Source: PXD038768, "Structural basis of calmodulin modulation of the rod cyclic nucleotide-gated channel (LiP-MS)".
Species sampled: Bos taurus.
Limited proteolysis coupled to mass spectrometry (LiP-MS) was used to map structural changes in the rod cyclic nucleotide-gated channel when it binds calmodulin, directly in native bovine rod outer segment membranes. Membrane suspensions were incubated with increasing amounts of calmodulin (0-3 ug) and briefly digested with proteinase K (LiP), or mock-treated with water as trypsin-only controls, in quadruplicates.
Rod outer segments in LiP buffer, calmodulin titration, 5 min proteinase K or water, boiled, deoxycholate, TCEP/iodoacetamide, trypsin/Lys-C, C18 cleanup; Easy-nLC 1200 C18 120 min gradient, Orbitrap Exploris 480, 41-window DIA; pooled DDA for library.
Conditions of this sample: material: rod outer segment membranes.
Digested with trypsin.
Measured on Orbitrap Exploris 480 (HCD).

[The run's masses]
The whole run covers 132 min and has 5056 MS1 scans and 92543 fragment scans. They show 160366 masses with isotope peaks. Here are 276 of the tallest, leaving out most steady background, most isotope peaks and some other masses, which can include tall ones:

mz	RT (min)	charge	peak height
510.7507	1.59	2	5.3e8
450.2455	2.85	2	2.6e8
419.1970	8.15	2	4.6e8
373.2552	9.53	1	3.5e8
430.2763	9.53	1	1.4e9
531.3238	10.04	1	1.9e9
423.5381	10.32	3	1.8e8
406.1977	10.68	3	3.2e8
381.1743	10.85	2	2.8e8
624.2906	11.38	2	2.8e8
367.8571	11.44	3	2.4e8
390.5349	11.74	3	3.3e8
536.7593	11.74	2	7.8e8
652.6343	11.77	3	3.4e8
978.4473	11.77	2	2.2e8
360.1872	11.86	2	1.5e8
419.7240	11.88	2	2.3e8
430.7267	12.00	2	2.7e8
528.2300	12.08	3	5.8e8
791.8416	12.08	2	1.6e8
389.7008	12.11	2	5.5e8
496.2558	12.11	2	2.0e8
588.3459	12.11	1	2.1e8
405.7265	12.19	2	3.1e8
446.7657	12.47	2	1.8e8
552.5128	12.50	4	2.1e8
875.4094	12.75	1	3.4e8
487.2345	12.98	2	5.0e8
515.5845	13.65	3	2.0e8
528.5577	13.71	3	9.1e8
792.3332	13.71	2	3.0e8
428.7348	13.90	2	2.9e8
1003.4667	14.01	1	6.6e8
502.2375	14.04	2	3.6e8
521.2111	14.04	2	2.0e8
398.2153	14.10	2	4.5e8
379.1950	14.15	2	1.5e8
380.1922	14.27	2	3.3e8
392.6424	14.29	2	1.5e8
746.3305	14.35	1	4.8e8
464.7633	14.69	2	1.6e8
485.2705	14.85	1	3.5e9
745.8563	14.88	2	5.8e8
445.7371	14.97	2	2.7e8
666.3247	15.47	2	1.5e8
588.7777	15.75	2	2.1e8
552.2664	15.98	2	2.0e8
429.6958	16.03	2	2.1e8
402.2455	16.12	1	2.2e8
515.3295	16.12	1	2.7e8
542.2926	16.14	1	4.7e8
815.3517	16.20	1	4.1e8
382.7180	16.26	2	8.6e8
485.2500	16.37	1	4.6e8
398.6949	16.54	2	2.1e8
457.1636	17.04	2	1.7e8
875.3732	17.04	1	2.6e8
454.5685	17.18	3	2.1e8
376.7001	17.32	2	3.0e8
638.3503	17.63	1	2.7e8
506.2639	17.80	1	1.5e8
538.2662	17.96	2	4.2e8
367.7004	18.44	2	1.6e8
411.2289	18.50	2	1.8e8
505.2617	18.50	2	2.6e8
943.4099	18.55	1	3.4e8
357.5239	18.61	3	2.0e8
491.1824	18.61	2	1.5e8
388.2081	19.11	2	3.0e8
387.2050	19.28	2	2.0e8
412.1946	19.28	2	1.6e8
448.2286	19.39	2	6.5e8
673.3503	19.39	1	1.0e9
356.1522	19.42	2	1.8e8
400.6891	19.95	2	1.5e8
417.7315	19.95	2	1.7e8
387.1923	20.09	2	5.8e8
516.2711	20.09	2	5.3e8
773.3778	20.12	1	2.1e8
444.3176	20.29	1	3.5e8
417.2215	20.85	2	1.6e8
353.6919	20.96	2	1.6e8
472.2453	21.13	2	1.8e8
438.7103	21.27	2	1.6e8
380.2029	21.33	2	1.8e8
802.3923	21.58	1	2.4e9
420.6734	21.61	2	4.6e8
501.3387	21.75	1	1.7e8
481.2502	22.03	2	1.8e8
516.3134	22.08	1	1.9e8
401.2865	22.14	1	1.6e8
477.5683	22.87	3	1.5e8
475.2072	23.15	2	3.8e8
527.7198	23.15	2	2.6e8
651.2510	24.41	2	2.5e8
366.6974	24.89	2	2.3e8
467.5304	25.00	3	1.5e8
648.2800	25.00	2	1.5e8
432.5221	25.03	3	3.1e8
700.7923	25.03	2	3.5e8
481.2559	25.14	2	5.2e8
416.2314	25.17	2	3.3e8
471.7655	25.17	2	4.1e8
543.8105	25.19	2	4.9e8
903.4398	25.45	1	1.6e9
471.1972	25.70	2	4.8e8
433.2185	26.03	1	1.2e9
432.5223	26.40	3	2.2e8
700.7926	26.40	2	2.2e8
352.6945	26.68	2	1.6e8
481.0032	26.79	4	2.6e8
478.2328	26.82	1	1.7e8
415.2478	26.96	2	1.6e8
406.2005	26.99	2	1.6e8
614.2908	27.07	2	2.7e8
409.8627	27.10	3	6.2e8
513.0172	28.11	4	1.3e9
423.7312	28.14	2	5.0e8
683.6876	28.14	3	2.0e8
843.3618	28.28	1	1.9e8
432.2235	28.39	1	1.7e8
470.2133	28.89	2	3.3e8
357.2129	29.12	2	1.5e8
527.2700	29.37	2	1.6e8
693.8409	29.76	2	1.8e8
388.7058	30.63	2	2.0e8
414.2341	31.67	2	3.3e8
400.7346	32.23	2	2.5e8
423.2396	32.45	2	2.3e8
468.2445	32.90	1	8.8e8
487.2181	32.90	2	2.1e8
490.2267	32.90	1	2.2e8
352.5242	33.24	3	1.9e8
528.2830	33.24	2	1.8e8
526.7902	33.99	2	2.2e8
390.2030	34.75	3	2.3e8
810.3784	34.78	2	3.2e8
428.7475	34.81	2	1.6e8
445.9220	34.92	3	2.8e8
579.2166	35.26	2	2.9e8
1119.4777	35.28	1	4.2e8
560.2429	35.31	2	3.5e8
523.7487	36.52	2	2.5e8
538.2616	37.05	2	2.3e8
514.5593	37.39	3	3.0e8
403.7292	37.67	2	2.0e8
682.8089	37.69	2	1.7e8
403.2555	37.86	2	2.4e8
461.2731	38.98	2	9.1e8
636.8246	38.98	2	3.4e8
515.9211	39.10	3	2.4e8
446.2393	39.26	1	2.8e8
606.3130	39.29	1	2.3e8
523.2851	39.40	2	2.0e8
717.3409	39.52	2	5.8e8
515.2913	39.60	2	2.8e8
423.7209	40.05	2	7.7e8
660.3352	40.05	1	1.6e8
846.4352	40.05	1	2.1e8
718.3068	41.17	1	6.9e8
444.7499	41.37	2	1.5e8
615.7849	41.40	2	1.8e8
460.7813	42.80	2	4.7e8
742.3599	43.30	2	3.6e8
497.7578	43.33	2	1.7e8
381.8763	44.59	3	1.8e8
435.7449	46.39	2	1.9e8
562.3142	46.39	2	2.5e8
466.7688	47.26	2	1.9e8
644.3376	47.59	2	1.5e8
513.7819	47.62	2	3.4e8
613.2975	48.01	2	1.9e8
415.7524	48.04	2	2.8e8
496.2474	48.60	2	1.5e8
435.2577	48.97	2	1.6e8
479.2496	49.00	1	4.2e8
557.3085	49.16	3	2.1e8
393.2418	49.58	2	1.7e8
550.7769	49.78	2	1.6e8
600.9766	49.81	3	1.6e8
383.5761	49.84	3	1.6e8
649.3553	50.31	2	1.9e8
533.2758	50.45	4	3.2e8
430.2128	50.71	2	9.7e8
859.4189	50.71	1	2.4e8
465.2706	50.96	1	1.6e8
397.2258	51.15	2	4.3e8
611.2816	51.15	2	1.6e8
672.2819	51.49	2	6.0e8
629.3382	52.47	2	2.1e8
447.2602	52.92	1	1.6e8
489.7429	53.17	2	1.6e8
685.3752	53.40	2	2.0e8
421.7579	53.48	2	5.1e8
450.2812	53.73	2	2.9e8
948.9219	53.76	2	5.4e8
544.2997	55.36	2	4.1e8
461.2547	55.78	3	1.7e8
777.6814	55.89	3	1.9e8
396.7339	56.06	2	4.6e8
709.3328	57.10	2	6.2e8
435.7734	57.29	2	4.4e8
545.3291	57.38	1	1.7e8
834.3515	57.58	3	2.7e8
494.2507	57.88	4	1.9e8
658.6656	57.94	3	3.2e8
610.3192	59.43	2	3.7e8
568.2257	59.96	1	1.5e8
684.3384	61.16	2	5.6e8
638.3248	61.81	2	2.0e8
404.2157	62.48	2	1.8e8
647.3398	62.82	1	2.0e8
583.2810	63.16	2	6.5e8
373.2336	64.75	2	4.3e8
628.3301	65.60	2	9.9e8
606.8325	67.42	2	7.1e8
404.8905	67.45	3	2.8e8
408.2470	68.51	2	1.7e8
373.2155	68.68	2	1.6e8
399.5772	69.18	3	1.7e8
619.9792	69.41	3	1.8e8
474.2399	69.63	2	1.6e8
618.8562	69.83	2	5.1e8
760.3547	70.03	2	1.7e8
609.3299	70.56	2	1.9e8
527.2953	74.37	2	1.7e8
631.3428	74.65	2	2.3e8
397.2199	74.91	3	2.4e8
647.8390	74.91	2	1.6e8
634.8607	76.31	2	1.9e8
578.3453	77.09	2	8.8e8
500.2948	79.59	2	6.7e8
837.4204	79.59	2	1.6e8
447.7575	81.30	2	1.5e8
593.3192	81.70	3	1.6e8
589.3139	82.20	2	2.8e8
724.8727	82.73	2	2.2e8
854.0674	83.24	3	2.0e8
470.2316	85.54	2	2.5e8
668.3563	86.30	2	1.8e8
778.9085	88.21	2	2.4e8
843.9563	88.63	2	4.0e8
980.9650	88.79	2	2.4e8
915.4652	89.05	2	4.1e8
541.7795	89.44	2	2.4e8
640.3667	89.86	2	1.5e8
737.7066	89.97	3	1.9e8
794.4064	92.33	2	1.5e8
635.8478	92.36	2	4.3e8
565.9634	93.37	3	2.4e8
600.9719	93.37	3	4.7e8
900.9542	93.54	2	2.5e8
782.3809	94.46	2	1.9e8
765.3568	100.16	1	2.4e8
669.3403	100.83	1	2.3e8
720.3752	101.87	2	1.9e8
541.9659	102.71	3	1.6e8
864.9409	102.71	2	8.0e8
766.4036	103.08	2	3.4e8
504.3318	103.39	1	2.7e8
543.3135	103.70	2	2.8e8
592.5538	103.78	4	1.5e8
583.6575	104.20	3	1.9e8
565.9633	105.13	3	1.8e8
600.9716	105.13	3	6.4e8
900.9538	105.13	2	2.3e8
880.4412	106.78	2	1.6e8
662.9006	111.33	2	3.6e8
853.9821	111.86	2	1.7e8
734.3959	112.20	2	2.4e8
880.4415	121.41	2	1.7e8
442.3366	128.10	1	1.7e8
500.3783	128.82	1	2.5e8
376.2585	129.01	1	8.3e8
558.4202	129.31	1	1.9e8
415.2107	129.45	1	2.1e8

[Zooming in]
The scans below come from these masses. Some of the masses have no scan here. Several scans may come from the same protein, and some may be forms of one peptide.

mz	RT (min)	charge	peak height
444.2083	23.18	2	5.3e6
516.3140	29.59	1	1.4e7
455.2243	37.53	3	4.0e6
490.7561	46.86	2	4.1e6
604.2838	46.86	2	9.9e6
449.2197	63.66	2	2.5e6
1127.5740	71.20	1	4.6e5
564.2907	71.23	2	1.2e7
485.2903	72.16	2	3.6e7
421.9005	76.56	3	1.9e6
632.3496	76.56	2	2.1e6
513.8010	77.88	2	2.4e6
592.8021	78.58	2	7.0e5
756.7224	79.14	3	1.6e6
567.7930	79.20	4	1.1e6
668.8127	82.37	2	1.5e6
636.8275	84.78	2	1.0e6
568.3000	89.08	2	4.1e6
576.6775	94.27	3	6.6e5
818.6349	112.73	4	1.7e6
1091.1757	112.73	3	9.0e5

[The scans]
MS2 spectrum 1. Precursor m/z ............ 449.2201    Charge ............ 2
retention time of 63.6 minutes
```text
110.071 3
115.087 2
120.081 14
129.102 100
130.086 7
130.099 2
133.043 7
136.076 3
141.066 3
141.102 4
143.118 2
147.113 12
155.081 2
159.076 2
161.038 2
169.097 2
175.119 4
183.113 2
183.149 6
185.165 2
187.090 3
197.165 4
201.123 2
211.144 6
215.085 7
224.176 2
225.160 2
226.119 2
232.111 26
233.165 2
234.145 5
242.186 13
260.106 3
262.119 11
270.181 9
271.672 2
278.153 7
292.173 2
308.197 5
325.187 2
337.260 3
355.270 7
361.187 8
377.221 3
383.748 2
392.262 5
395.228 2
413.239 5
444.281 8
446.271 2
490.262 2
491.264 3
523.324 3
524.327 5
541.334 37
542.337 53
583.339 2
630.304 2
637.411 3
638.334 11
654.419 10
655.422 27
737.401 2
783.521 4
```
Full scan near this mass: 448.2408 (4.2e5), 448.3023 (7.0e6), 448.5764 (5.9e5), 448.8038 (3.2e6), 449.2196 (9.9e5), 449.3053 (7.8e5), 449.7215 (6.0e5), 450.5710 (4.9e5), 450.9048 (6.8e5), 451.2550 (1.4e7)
Match: C(+57.02)VFNVMK
Confidence: firm, 99%
Runners-up: none close
Fragment assignments:
120.081: immonium F
129.102: y1-H2O
130.086: y1-NH3
133.043: a1
147.113: y1
232.111: a2
260.106: b2
278.153: y2
377.221: y3
491.264: y4
638.334: y5
737.401: y6
Likely interfering peptide: LKLPPLSK, charge 2, m/z 448.30; its peaks: y2 234.145, b2 242.186, b3 355.270, y4 444.281, y5 541.334, y6 654.419

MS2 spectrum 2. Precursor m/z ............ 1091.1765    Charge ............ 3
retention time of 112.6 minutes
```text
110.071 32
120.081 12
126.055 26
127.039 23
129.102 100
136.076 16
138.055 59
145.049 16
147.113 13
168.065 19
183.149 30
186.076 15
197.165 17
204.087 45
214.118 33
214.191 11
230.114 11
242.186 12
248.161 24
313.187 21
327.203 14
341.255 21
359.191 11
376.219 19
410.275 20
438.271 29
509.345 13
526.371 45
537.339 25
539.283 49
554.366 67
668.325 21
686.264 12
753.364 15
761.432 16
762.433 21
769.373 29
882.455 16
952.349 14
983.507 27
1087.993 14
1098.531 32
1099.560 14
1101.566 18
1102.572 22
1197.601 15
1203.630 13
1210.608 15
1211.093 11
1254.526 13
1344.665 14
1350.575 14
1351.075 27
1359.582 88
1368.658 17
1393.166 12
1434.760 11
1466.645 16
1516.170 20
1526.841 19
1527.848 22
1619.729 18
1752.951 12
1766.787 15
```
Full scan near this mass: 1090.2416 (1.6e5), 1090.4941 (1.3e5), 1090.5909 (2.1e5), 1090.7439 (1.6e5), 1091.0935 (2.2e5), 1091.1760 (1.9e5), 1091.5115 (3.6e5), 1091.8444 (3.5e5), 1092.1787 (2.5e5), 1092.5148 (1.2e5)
Match: KIVNVPNTEEDEHFC(+57.02)DFVDTLTEYQTK
Confidence: firm, 99%
Runners-up: none close
Fragment assignments:
110.071: immonium H
120.081: immonium F
129.102: y1-H2O
136.076: immonium Y
147.113: y1
214.118: internal VN
214.191: a2
230.114: internal QT
242.186: b2
248.161: y2
313.187: internal VNV
327.203: internal IVN
341.255: b3
359.191: y3-NH3
376.219: y3
438.271: b4-NH3
526.371: a5
537.339: b5-NH3
539.283: y4
554.366: b5
668.325: y5
686.264: internal PNTEED
753.364: b13^2+
769.373: y6
882.455: y7
983.507: y8
1098.531: y9
1197.601: y10
1344.665: y11
1350.575: y22-H2O^2+
1351.075: y22-NH3^2+
1359.582: y22^2+
1368.658: b12
1619.729: y13
1766.787: y14

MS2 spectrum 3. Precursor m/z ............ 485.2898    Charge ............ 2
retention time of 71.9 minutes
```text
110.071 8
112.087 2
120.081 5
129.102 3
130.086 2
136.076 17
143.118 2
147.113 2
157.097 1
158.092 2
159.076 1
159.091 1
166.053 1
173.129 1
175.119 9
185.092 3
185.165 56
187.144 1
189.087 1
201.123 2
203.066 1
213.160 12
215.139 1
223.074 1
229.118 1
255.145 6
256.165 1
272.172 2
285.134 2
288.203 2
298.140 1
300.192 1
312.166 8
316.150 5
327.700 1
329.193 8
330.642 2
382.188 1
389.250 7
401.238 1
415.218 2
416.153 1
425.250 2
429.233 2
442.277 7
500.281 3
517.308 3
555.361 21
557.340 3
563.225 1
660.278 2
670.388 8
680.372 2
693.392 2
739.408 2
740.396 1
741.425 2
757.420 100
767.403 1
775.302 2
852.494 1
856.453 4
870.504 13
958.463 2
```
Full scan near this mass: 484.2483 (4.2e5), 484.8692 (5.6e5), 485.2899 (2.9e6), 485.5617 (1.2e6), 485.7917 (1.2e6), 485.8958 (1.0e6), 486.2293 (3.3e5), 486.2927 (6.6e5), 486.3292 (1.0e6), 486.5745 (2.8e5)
Match: VISDLLGPR
Confidence: firm, 99%
Runners-up: none close
Fragment assignments:
112.087: immonium R-NH3
158.092: y1-NH3
173.129: internal IS-CO
175.119: y1
185.165: a2
201.123: internal IS
203.066: internal SD
213.160: b2
229.118: internal DL
255.145: y2-NH3
272.172: y2
298.140: internal ISD-H2O
300.192: b3
312.166: y3-NH3
316.150: internal ISD
329.193: y3
415.218: b4
425.250: y4-NH3
429.233: internal ISDL
442.277: y4
555.361: y5
670.388: y6
739.408: y7-H2O
740.396: y7-NH3
757.420: y7
852.494: y8-H2O
870.504: y8
Likely interfering peptide: DPFHYDYQTLR, charge 3, m/z 485.56; its peaks: y2 288.203, y3 389.250, y4 517.308, b5 660.278, y5 680.372, b6 775.302, y7 958.463

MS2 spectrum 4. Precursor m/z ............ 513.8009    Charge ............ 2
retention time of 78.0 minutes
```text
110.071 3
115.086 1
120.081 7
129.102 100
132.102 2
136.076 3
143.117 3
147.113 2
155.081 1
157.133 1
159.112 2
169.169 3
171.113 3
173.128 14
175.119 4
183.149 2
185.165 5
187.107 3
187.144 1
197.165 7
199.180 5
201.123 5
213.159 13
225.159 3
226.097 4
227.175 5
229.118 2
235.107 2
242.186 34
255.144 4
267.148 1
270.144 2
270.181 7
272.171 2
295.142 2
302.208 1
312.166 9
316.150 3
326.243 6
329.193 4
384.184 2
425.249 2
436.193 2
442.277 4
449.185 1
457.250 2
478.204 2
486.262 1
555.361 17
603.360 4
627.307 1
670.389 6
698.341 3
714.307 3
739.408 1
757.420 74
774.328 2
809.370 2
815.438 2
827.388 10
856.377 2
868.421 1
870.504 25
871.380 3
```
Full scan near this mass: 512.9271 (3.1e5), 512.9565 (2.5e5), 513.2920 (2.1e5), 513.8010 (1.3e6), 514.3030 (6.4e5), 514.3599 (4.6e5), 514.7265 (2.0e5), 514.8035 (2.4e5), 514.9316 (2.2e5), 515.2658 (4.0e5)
Against scan 3, the neutral mass is about 57.02 Da heavier. Recurring here: that scan's y1, y2, y3, y4, y5, y6, y7 and y8. Moved by the same mass: that scan's b2 to 270.181.
Match: (+57.02)-VISDLLGPR
Confidence: good, 85%
Runners-up: none close
Fragment assignments:
129.102: a1
143.117: internal LG-CO
155.081: internal GP
171.113: internal LG
173.128: internal IS-CO
175.119: y1
199.180: internal LL-CO
201.123: internal IS
227.175: internal LL
229.118: internal DL
242.186: a2
255.144: y2-NH3
270.181: b2
272.171: y2
312.166: y3-NH3
316.150: internal ISD
329.193: y3
425.249: y4-NH3
442.277: y4
555.361: y5
670.389: y6
739.408: y7-H2O
757.420: y7
870.504: y8

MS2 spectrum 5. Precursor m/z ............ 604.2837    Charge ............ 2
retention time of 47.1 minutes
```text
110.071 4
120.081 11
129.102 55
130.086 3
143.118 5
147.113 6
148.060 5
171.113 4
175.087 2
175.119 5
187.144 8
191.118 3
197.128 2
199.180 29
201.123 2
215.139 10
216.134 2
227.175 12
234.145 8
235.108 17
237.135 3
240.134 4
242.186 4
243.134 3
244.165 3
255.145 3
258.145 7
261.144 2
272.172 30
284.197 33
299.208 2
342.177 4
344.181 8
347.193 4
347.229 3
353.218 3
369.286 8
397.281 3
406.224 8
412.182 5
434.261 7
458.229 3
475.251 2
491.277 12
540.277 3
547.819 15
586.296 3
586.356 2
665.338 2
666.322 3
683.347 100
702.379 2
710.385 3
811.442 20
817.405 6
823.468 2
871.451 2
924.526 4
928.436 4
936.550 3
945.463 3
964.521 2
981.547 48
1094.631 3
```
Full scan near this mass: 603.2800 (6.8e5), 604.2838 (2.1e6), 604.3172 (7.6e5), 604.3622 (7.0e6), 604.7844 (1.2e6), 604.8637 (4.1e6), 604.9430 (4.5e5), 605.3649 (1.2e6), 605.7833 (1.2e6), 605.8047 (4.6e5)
Match: DFQDNLQAEK
Confidence: good, 90%
Runners-up: none close
Fragment assignments:
120.081: immonium F
129.102: y1-H2O
130.086: y1-NH3
147.113: y1
235.108: a2
258.145: y2-H2O
347.193: y3
458.229: y4-NH3
475.251: y4
702.379: y6
817.405: y7
928.436: y8-NH3
945.463: y8
Likely interfering peptide: IIGLKPQGEPR, charge 2, m/z 604.36; its peaks: y1 175.119, b2 227.175, y2 272.172, b3 284.197, b4 397.281, y5 586.296, y6 683.347, y7 811.442, y8 924.526, b9 936.550, y9 981.547, y10 1094.631

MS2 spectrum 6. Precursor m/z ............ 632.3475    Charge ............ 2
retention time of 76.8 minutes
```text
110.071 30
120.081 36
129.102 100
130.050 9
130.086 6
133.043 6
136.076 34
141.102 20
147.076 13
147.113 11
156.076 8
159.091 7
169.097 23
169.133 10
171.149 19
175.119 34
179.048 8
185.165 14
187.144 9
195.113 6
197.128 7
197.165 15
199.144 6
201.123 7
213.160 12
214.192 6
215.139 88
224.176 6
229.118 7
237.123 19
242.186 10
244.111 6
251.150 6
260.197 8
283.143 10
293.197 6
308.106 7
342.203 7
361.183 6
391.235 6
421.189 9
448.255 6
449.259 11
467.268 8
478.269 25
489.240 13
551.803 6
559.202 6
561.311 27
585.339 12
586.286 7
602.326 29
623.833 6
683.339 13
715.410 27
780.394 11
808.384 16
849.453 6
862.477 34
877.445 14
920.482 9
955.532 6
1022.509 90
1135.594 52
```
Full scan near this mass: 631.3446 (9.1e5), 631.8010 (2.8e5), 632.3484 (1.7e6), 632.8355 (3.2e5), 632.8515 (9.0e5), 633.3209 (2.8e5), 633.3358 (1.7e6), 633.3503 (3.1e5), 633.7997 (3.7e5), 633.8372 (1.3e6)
Match: KLC(+57.02)FLLQADR
Confidence: firm, 99%
Runners-up: none close
Fragment assignments:
120.081: immonium F
133.043: immonium C(cam)
175.119: y1
214.192: a2
224.176: b2-H2O
242.186: b2
361.183: y3
421.189: internal LC(+57.02)F
489.240: y4
602.326: y5
623.833: precursor-NH3^2+
715.410: y6
862.477: y7
1022.509: y8
1135.594: y9

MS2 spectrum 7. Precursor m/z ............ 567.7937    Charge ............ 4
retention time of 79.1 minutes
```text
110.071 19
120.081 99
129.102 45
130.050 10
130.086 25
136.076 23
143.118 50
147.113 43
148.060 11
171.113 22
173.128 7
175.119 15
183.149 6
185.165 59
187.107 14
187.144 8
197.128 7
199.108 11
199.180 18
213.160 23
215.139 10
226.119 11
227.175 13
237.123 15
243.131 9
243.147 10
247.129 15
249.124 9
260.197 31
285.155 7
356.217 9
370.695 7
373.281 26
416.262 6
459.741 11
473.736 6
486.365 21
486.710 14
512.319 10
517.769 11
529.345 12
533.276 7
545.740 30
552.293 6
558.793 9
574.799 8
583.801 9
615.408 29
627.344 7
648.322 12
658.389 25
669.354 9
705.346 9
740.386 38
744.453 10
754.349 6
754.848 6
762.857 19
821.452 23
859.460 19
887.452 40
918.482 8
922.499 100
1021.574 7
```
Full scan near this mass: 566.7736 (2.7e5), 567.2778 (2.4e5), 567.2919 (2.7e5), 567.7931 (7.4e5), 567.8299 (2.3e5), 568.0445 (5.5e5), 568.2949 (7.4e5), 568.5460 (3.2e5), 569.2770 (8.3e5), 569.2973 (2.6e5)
Match: AVNKVDGPHFTENDEEILLK
Confidence: firm, 99%
Runners-up: none close
Fragment assignments:
110.071: immonium H
120.081: immonium F
129.102: y1-H2O
130.086: y1-NH3
143.118: a2
147.113: y1
171.113: b2
187.144: y3^2+
199.180: internal IL-CO
227.175: internal IL
243.147: internal NK
249.124: internal FT
260.197: y2
285.155: b3
356.217: internal EIL
373.281: y3
459.741: b9^2+
486.365: y4
512.319: b5
533.276: b10^2+
574.799: b11-H2O^2+
583.801: b11^2+
615.408: y5
627.344: b6
648.322: b12^2+
705.346: b13^2+
744.453: y6
754.349: b14-NH3^2+
754.848: b14-NH3^2+ isotope
762.857: b14^2+
918.482: b9

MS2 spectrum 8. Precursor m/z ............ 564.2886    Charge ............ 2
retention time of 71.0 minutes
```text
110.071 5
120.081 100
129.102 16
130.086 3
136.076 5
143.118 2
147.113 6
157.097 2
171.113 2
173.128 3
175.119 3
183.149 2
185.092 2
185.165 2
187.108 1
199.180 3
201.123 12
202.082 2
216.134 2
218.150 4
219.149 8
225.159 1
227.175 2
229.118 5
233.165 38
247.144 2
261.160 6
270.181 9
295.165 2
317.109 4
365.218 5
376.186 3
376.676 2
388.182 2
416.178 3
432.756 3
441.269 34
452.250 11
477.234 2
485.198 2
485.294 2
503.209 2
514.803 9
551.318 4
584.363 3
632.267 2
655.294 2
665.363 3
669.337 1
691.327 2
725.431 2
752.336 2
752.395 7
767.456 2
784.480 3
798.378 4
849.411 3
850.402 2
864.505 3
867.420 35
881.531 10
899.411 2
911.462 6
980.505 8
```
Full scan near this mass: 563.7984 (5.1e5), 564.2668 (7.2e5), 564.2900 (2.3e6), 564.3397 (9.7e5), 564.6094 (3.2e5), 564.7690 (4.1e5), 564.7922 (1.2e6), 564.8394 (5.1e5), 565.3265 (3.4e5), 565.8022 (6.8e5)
Match: FLDSNVSFAK
Confidence: firm, 99%
Runners-up: none close
Fragment assignments:
120.081: immonium F
129.102: y1-H2O
130.086: y1-NH3
147.113: y1
187.108: internal VS
201.123: y2-NH3
202.082: internal SN
218.150: y2
229.118: internal LD
233.165: a2
261.160: b2
317.109: internal DSN
365.218: y3
376.186: b3
388.182: internal SNVS
416.178: internal DSNV
452.250: y4
551.318: y5
665.363: y6
752.395: y7
849.411: y8-H2O
867.420: y8
980.505: y9

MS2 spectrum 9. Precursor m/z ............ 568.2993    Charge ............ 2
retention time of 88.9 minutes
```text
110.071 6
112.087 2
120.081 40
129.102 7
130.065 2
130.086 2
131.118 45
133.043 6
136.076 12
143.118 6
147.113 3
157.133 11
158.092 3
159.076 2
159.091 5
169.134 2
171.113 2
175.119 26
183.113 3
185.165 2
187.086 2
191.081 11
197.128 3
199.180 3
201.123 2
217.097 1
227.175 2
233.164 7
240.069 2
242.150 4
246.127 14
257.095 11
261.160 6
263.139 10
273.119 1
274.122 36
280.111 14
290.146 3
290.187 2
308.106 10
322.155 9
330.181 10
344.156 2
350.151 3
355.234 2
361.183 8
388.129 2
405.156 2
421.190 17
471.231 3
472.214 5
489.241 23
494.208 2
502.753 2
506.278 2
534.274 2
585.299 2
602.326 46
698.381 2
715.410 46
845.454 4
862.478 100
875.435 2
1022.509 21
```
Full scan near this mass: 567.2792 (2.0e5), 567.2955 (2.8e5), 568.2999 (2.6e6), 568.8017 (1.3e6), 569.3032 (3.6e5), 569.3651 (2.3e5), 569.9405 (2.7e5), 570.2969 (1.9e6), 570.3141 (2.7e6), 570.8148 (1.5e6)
Against scan 6, the neutral mass is about 128.10 Da lighter. The peaks in common include scan 6's y1, y3, y4, y5, y6, y7 and y8.
Match: LC(+57.02)FLLQADR
Confidence: firm, 99%
Runners-up: none close
Fragment assignments:
112.087: immonium R-NH3
120.081: immonium F
133.043: immonium C(cam)
158.092: y1-NH3
175.119: y1
199.180: internal LL-CO
227.175: internal LL
233.164: internal FL-CO
242.150: internal LQ
246.127: a2
261.160: internal FL
273.119: y2-NH3
274.122: b2
280.111: internal C(+57.02)F-CO
290.146: y2
308.106: internal C(+57.02)F
344.156: y3-NH3
355.234: internal LLQ
361.183: y3
421.190: b3
471.231: y4-H2O
472.214: y4-NH3
489.241: y4
502.753: y8-H2O^2+
506.278: a4
534.274: b4
585.299: y5-NH3
602.326: y5
698.381: y6-NH3
715.410: y6
845.454: y7-NH3
862.478: y7
1022.509: y8

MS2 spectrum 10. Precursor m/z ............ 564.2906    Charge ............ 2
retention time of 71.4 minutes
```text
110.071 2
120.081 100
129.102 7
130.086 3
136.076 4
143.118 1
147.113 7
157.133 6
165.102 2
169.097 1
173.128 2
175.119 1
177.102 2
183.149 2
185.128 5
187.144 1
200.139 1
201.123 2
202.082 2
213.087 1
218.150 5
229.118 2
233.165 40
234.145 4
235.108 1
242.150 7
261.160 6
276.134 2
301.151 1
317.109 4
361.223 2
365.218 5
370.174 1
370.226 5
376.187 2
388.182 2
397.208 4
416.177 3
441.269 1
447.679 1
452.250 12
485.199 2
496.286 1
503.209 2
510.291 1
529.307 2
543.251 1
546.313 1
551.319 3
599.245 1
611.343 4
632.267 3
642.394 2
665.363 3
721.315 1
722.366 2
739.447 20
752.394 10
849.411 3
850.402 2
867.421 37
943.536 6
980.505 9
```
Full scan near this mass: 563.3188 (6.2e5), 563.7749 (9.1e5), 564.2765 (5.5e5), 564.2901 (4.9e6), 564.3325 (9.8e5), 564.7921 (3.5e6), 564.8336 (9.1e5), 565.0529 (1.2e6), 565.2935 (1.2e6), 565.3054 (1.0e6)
Same precursor as scan 8 and at about the same time. The peaks in common include scan 8's y2, y3, y4, y5, y6, y7, y8 and y9.
Match: FLDSNVSFAK
Confidence: firm, 99%
Runners-up: none close
Fragment assignments:
120.081: immonium F
129.102: y1-H2O
130.086: y1-NH3
147.113: y1
200.139: y2-H2O
201.123: y2-NH3
202.082: internal SN
218.150: y2
229.118: internal LD
233.165: a2
235.108: internal SF
261.160: b2
301.151: internal SNV
317.109: internal DSN
365.218: y3
376.187: b3
388.182: internal SNVS
416.177: internal DSNV
452.250: y4
551.319: y5
665.363: y6
752.394: y7
849.411: y8-H2O
850.402: y8-NH3
867.421: y8
980.505: y9

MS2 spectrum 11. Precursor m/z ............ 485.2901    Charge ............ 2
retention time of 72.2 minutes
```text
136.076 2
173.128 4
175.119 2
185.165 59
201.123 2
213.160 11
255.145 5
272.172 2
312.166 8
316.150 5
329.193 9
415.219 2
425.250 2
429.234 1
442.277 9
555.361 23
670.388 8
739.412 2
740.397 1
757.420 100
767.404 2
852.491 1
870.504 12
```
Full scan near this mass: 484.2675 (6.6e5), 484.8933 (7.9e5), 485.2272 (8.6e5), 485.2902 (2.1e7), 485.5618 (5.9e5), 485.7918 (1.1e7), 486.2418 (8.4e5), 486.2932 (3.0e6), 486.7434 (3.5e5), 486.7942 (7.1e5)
Same precursor as scan 3 and at about the same time. Recurring here: that scan's y1, y2, y3, y4, y5, y6, y7 and y8.
Match: VISDLLGPR
Confidence: firm, 99%
Runners-up: none close
Fragment assignments:
173.128: internal IS-CO
175.119: y1
185.165: a2
201.123: internal IS
213.160: b2
255.145: y2-NH3
272.172: y2
312.166: y3-NH3
316.150: internal ISD
329.193: y3
415.219: b4
425.250: y4-NH3
429.234: internal ISDL
442.277: y4
555.361: y5
670.388: y6
739.412: y7-H2O
740.397: y7-NH3
757.420: y7
852.491: y8-H2O
870.504: y8

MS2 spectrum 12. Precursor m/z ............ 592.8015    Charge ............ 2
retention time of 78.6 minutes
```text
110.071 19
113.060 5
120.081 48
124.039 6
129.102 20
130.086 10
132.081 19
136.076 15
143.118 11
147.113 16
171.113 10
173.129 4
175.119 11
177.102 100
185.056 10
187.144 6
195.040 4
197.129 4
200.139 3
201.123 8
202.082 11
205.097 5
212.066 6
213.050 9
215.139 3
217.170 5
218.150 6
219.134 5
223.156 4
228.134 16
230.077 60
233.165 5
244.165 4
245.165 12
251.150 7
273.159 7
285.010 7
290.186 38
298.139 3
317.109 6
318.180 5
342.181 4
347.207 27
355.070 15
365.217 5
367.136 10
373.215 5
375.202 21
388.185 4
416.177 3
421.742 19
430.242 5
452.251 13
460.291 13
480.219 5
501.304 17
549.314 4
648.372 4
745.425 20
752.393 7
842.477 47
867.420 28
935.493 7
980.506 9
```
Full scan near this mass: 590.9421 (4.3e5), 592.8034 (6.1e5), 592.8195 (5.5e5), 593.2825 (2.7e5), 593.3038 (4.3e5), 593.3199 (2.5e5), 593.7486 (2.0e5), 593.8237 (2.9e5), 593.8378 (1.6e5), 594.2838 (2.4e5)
Compared with scan 10, this peptide measures about 57.02 Da heavier. Recurring here: scan 10's y1, y2, y3, y4, y7, y8 and y9. Moved by the same mass: that scan's b2 to 318.180.
Match: (+57.02)-FLDSNVSFAK
Confidence: good, 90%
Runners-up: none close
Fragment assignments:
120.081: immonium F
129.102: y1-H2O
130.086: y1-NH3
147.113: y1
177.102: a1
200.139: y2-H2O
201.123: y2-NH3
205.097: b1
218.150: y2
290.186: a2
317.109: internal DSN
318.180: b2
347.207: y3-H2O
365.217: y3
388.185: internal SNVS
416.177: internal DSNV
452.251: y4
752.393: y7
867.420: y8
980.506: y9

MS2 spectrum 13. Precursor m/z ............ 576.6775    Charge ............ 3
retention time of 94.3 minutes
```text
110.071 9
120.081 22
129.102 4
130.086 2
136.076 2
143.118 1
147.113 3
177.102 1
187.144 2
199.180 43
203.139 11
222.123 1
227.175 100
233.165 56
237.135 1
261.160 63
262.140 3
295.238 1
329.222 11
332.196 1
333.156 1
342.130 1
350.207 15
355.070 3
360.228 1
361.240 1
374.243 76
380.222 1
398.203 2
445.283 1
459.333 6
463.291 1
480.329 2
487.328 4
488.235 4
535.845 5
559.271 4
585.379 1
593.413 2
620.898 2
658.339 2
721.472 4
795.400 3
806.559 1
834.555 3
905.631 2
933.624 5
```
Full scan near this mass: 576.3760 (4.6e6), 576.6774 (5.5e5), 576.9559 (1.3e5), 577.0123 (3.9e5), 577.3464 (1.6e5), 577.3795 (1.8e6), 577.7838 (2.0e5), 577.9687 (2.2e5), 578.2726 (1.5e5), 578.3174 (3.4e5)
Match: RPLILQLVHVAPEDK
Confidence: good, 90%
Runners-up: none close
Fragment assignments:
110.071: immonium H
129.102: y1-H2O
130.086: y1-NH3
147.113: y1
237.135: b2-NH3
262.140: y2
361.240: b6^2+
398.203: y7^2+
480.329: b4
488.235: y4
535.845: b9^2+
559.271: y5
585.379: b10^2+
593.413: b5
620.898: b11^2+
658.339: y6
721.472: b6
795.400: y7
806.559: a7
834.555: b7
905.631: a8
933.624: b8

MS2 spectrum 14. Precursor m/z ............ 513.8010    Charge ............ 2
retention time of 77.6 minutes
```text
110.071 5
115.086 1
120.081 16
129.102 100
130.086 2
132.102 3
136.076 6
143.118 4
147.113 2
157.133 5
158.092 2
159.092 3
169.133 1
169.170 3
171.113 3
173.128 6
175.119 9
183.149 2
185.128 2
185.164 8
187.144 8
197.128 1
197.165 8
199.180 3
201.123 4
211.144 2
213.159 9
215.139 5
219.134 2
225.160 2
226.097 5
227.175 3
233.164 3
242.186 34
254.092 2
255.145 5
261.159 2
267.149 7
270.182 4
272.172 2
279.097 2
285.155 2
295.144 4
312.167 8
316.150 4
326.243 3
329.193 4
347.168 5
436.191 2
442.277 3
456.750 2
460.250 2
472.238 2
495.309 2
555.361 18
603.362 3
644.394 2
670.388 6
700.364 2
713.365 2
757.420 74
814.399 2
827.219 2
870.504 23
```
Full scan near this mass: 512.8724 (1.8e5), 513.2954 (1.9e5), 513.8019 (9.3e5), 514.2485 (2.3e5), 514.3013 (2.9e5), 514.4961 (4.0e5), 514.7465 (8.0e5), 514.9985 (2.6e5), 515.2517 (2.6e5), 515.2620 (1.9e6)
Same precursor as scan 4 and at about the same time. Recurring here: scan 4's y1, y2, y3, y4, y5, y6, y7 and y8.
Match: (+57.02)-VISDLLGPR
Confidence: good, 90%
Runners-up: none close
Fragment assignments:
129.102: a1
143.118: internal LG-CO
158.092: y1-NH3
171.113: internal LG
173.128: internal IS-CO
175.119: y1
199.180: internal LL-CO
201.123: internal IS
227.175: internal LL
242.186: a2
255.145: y2-NH3
270.182: b2
272.172: y2
312.167: y3-NH3
316.150: internal ISD
329.193: y3
442.277: y4
472.238: b4
555.361: y5
670.388: y6
757.420: y7
870.504: y8

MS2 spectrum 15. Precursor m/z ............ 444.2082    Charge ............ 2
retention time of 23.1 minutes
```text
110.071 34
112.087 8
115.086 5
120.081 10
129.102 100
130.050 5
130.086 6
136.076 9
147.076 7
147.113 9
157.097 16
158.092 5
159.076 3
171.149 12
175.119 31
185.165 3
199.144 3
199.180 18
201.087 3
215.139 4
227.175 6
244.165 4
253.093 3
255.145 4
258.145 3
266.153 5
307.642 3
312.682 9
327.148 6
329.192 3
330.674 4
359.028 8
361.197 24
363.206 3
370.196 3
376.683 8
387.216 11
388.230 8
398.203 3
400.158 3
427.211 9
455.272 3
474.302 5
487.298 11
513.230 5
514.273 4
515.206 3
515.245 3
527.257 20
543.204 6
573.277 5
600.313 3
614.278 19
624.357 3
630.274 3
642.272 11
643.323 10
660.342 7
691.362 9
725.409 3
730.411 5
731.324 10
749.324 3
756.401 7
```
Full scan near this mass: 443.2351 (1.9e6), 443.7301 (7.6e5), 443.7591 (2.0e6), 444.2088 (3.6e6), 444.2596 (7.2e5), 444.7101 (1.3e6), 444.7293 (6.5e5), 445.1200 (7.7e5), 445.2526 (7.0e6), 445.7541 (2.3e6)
Match: unassigned

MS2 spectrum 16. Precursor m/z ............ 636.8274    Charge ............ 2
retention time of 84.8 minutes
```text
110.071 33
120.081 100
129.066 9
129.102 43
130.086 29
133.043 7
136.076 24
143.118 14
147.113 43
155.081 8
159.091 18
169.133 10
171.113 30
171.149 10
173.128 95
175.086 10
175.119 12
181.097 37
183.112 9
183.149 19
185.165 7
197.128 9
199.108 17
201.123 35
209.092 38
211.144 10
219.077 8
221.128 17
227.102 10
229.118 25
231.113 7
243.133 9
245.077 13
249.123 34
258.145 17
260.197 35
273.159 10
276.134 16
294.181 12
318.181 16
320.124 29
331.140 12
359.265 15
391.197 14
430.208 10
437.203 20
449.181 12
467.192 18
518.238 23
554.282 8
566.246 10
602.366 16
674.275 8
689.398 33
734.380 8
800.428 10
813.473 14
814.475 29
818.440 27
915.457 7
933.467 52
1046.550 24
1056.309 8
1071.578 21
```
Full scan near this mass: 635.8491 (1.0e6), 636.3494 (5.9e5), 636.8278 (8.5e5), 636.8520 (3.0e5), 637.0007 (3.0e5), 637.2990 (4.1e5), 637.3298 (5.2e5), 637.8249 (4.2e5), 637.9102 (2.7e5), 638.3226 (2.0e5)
Match: EPLDESGWVIK
Confidence: firm, 99%
Runners-up: none close
Fragment assignments:
129.102: y1-H2O
130.086: y1-NH3
147.113: y1
159.091: immonium W
199.108: a2
209.092: b2-H2O
227.102: b2
260.197: y2
331.140: internal SGW
359.265: y3
430.208: internal SGWV
437.203: b4-H2O
566.246: b5-H2O
602.366: y5
689.398: y6
800.428: y7-H2O
818.440: y7
915.457: y8-H2O
933.467: y8
1046.550: y9

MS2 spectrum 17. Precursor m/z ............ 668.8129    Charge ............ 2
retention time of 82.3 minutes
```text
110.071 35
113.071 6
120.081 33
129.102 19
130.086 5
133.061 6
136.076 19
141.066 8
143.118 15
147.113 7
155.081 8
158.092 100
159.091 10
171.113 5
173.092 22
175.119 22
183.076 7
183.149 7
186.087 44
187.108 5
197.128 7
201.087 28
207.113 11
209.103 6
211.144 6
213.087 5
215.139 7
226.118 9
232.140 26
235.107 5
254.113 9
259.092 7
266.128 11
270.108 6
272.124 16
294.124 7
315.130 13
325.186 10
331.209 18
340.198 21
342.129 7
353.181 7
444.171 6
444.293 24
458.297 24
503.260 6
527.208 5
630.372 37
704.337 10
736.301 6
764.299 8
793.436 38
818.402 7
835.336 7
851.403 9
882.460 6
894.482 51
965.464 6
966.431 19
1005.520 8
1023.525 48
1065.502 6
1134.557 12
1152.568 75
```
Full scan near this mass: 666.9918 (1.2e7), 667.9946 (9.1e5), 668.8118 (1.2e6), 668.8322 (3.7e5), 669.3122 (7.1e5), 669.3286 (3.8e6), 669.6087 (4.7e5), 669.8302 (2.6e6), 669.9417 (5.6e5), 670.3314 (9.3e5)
Match: EAAVDFSNYHAL
Confidence: firm, 99%
Runners-up: none close
Fragment assignments:
110.071: immonium H
120.081: immonium F
136.076: immonium Y
173.092: a2
183.076: b2-H2O
201.087: b2
254.113: b3-H2O
272.124: b3
340.198: y3
353.181: b4-H2O
503.260: y4
704.337: y6
851.403: y7
966.431: y8
1065.502: y9

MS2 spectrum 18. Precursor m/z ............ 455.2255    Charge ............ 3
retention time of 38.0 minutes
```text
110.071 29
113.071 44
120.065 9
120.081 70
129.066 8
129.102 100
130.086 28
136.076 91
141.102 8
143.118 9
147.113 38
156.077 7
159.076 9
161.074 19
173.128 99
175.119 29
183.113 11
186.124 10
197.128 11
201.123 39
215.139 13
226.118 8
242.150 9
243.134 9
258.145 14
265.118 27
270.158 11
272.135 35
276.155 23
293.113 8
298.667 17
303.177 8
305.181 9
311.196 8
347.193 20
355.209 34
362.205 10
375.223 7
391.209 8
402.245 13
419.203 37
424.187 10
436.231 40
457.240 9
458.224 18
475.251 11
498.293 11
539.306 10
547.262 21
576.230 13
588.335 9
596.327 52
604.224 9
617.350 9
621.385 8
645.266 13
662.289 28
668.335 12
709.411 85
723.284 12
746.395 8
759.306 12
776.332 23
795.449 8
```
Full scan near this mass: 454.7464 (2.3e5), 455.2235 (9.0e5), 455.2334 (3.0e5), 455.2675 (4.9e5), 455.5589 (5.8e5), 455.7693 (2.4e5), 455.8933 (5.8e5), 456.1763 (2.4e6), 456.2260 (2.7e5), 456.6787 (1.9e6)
Against scan 5, this peptide measures about 156.10 Da heavier. Shared peaks include scan 5's y1, y3 and y4.
Match: RDFQDNLQAEK
Confidence: firm, 99%
Runners-up: none close
Fragment assignments:
120.081: immonium F
129.102: y1-H2O
130.086: y1-NH3
147.113: y1
258.145: y2-H2O
272.135: b2
276.155: y2
347.193: y3
391.209: a3
419.203: b3
457.240: y4-H2O
458.224: y4-NH3
475.251: y4
547.262: b4
588.335: y5
645.266: b5-NH3
662.289: b5
759.306: b6-NH3
776.332: b6

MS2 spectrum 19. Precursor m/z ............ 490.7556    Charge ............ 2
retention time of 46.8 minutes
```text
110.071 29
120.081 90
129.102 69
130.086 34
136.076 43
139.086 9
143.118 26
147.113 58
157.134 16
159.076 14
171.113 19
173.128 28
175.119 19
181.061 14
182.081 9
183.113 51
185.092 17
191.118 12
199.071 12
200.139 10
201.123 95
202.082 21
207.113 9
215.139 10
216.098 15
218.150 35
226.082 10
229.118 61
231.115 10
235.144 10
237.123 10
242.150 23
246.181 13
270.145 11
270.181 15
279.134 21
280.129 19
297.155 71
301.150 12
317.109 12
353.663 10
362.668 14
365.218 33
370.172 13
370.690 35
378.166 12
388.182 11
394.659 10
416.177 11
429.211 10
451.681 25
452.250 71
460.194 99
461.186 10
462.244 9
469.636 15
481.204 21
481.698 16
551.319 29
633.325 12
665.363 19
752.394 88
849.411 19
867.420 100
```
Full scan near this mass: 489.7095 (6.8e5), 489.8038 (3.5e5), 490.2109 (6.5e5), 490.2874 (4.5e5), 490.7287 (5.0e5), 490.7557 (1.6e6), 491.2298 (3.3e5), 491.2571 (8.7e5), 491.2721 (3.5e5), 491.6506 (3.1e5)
Compared with scan 8, the neutral mass is about 147.07 Da lighter. Recurring here: scan 8's y1, y2, y3, y4, y5, y6, y7 and y8. Moved by the same mass: scan 8's b3 to 229.118 (b2 here).
Match: LDSNVSFAK
Confidence: firm, 99%
Runners-up: none close
Fragment assignments:
120.081: immonium F
129.102: y1-H2O
130.086: y1-NH3
147.113: y1
200.139: y2-H2O
201.123: a2
202.082: internal SN
218.150: y2
229.118: b2
301.150: internal SNV
317.109: internal DSN
365.218: y3
388.182: internal SNVS
416.177: internal DSNV
452.250: y4
551.319: y5
665.363: y6
752.394: y7
849.411: y8-H2O
867.420: y8

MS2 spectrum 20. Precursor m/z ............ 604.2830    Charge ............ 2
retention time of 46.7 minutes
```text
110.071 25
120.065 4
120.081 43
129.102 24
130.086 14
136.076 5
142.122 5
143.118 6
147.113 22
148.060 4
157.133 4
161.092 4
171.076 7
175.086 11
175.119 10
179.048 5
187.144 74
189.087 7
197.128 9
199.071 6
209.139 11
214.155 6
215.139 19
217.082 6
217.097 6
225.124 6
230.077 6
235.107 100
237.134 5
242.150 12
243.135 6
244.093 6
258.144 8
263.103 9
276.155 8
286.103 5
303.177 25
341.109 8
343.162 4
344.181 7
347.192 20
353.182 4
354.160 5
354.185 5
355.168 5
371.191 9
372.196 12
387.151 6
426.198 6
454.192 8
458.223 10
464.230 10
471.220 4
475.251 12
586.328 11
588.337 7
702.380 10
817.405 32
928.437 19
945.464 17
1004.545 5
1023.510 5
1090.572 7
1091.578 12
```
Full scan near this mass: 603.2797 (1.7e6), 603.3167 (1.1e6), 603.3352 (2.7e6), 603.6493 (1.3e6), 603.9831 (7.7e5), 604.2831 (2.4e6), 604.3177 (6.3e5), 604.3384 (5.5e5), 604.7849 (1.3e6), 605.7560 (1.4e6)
Same precursor as scan 5 and at about the same time. Recurring here: scan 5's y1, y3, y4, y6, y7 and y8.
Match: DFQDNLQAEK
Confidence: firm, 99%
Runners-up: none close
Fragment assignments:
120.081: immonium F
129.102: y1-H2O
130.086: y1-NH3
147.113: y1
214.155: internal LQ-CO
230.077: internal DN
235.107: a2
242.150: internal LQ
244.093: internal QD
258.144: y2-H2O
263.103: b2
276.155: y2
343.162: internal DNL
347.192: y3
458.223: y4-NH3
464.230: y8-H2O^2+
471.220: internal QDNL
475.251: y4
588.337: y5
702.380: y6
817.405: y7
928.437: y8-NH3
945.464: y8

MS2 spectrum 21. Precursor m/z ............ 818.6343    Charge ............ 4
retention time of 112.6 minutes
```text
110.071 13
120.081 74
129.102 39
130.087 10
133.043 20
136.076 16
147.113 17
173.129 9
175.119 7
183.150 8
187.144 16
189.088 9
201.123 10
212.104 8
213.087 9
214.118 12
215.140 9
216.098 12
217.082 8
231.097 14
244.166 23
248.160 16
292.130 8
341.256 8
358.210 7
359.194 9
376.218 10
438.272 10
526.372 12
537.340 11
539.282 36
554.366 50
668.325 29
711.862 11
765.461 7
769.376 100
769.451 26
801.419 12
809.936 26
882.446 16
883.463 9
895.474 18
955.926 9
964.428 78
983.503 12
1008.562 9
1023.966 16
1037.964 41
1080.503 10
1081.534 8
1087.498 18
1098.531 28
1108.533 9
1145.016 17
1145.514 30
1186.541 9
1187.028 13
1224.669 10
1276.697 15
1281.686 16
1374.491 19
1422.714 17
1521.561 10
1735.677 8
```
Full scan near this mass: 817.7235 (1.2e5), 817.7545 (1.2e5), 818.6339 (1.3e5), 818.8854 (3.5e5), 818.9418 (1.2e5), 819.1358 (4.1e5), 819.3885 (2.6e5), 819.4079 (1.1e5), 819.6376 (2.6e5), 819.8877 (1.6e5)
The same neutral mass as scan 2, at another charge and at about the same time. Recurring here: that scan's y1, y2, y3, y4, y5, y6, y8 and y9.
Match: KIVNVPNTEEDEHFC(+57.02)DFVDTLTEYQTK
Confidence: firm, 99%
Runners-up: none close
Fragment assignments:
110.071: immonium H
120.081: immonium F
129.102: y1-H2O
130.087: y1-NH3
133.043: immonium C(cam)
136.076: immonium Y
147.113: y1
187.144: internal TL-CO
189.088: internal DT-CO
212.104: internal PN
213.087: internal TE-H2O
214.118: internal VN
215.140: internal TL
216.098: internal NT
217.082: internal DT
231.097: internal TE
248.160: y2
292.130: internal YQ
341.256: b3
358.210: y3-H2O
359.194: y3-NH3
376.218: y3
438.272: b4-NH3
526.372: a5
537.340: b5-NH3
539.282: y4
554.366: b5
668.325: y5
765.461: b7
769.376: y6
964.428: b16^2+
983.503: y8
1037.964: b17^2+
1087.498: b18^2+
1098.531: y9
1145.016: b19^2+
1145.514: b19^2+ isotope
1187.028: b20-NH3^2+

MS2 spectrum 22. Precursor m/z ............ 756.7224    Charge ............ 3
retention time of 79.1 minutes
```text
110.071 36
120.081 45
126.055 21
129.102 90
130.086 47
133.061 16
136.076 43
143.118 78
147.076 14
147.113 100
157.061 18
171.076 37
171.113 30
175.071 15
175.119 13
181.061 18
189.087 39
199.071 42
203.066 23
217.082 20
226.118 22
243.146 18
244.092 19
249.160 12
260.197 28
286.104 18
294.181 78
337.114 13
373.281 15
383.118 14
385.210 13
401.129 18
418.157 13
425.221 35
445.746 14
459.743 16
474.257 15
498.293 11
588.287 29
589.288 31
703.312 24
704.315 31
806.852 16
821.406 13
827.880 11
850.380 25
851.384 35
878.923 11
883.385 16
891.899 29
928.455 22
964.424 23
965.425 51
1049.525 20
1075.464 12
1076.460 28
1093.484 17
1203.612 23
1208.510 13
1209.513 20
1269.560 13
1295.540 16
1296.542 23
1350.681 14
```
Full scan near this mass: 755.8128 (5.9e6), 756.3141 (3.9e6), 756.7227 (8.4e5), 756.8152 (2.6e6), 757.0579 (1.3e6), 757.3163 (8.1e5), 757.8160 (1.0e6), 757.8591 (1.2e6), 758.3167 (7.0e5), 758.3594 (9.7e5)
Same neutral mass as scan 7, at another charge and at about the same time. Shared peaks include that scan's b2, b9^2+, y1, y2 and y3.
Match: AVNKVDGPHFTENDEEILLK
Confidence: firm, 99%
Runners-up: none close
Fragment assignments:
110.071: immonium H
120.081: immonium F
129.102: y1-H2O
130.086: y1-NH3
143.118: a2
147.113: y1
171.113: b2
260.197: y2
373.281: y3
459.743: b9^2+
821.406: y14^2+
878.923: y15^2+
883.385: b16-NH3^2+
891.899: b16^2+
928.455: y16^2+
1049.525: y18^2+
1203.612: y10
1350.681: y11

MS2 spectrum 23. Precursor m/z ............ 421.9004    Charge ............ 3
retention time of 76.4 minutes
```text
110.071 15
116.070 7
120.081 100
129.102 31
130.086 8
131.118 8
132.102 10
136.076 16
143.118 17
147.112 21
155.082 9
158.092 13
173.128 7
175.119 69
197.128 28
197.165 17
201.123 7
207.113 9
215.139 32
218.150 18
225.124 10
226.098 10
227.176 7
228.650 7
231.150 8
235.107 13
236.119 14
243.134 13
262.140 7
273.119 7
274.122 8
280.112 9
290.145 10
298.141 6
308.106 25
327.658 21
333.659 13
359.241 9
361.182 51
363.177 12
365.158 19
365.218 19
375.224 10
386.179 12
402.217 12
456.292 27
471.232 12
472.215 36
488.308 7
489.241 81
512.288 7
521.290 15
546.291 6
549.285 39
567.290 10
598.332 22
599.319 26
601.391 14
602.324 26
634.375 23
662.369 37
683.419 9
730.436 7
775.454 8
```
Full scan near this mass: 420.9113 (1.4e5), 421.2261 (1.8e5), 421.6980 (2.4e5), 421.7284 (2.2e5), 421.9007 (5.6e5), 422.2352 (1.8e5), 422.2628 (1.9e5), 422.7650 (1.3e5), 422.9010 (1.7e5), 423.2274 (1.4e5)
Same neutral mass as scan 6, in a different charge state and at about the same time. Shared peaks include scan 6's y1, y3, y4 and y5.
Match: KLC(+57.02)FLLQADR
Confidence: firm, 99%
Runners-up: none close
Fragment assignments:
120.081: immonium F
158.092: y1-NH3
175.119: y1
227.176: internal LL
236.119: y4-H2O^2+
273.119: y2-NH3
274.122: internal LC(+57.02)
280.112: internal C(+57.02)F-CO
290.145: y2
308.106: internal C(+57.02)F
361.182: y3
402.217: b3
471.232: y4-H2O
472.215: y4-NH3
489.241: y4
521.290: a4
549.285: b4
602.324: y5
634.375: a5
662.369: b5
775.454: b6

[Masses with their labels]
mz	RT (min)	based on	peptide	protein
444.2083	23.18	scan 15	unknown	-
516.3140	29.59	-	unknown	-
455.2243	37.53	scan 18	RDFQDNLQAEK	PDE6A
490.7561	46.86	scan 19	LDSNVSFAK	PDE6A
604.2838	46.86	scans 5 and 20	DFQDNLQAEK	PDE6A
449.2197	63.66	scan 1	C(+57.02)VFNVMK	PDE6A
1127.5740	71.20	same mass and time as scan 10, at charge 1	FLDSNVSFAK	PDE6A
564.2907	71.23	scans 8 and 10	FLDSNVSFAK	PDE6A
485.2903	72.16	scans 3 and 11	VISDLLGPR	PDE6A
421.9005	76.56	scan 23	KLC(+57.02)FLLQADR	PDE6A
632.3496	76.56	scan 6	KLC(+57.02)FLLQADR	PDE6A
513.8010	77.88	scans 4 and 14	(+57.02)-VISDLLGPR	PDE6A
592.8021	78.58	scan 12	(+57.02)-FLDSNVSFAK	PDE6A
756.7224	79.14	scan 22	AVNKVDGPHFTENDEEILLK	a variant or close relative of PDE6A
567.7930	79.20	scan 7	AVNKVDGPHFTENDEEILLK	a variant or close relative of PDE6A
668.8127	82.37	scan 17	EAAVDFSNYHAL	PDE6A
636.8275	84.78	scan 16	EPLDESGWVIK	a variant or close relative of PDE6A
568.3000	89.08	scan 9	LC(+57.02)FLLQADR	PDE6A
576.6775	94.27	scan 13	RPLILQLVHVAPEDK	DNM1L
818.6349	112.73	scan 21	KIVNVPNTEEDEHFC(+57.02)DFVDTLTEYQTK	PDE6A
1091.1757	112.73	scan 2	KIVNVPNTEEDEHFC(+57.02)DFVDTLTEYQTK	PDE6A

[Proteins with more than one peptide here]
- Scans 1, 2, 3, 4, 5, 6, 7, 8, 9, 10, 11, 12, 14, 16, 17, 18, 19, 20, 21, 22 and 23: 12 peptides of Rod cGMP-specific 3',5'-cyclic phosphodiesterase subunit alpha (PDE6A, P11541) or of its close relatives.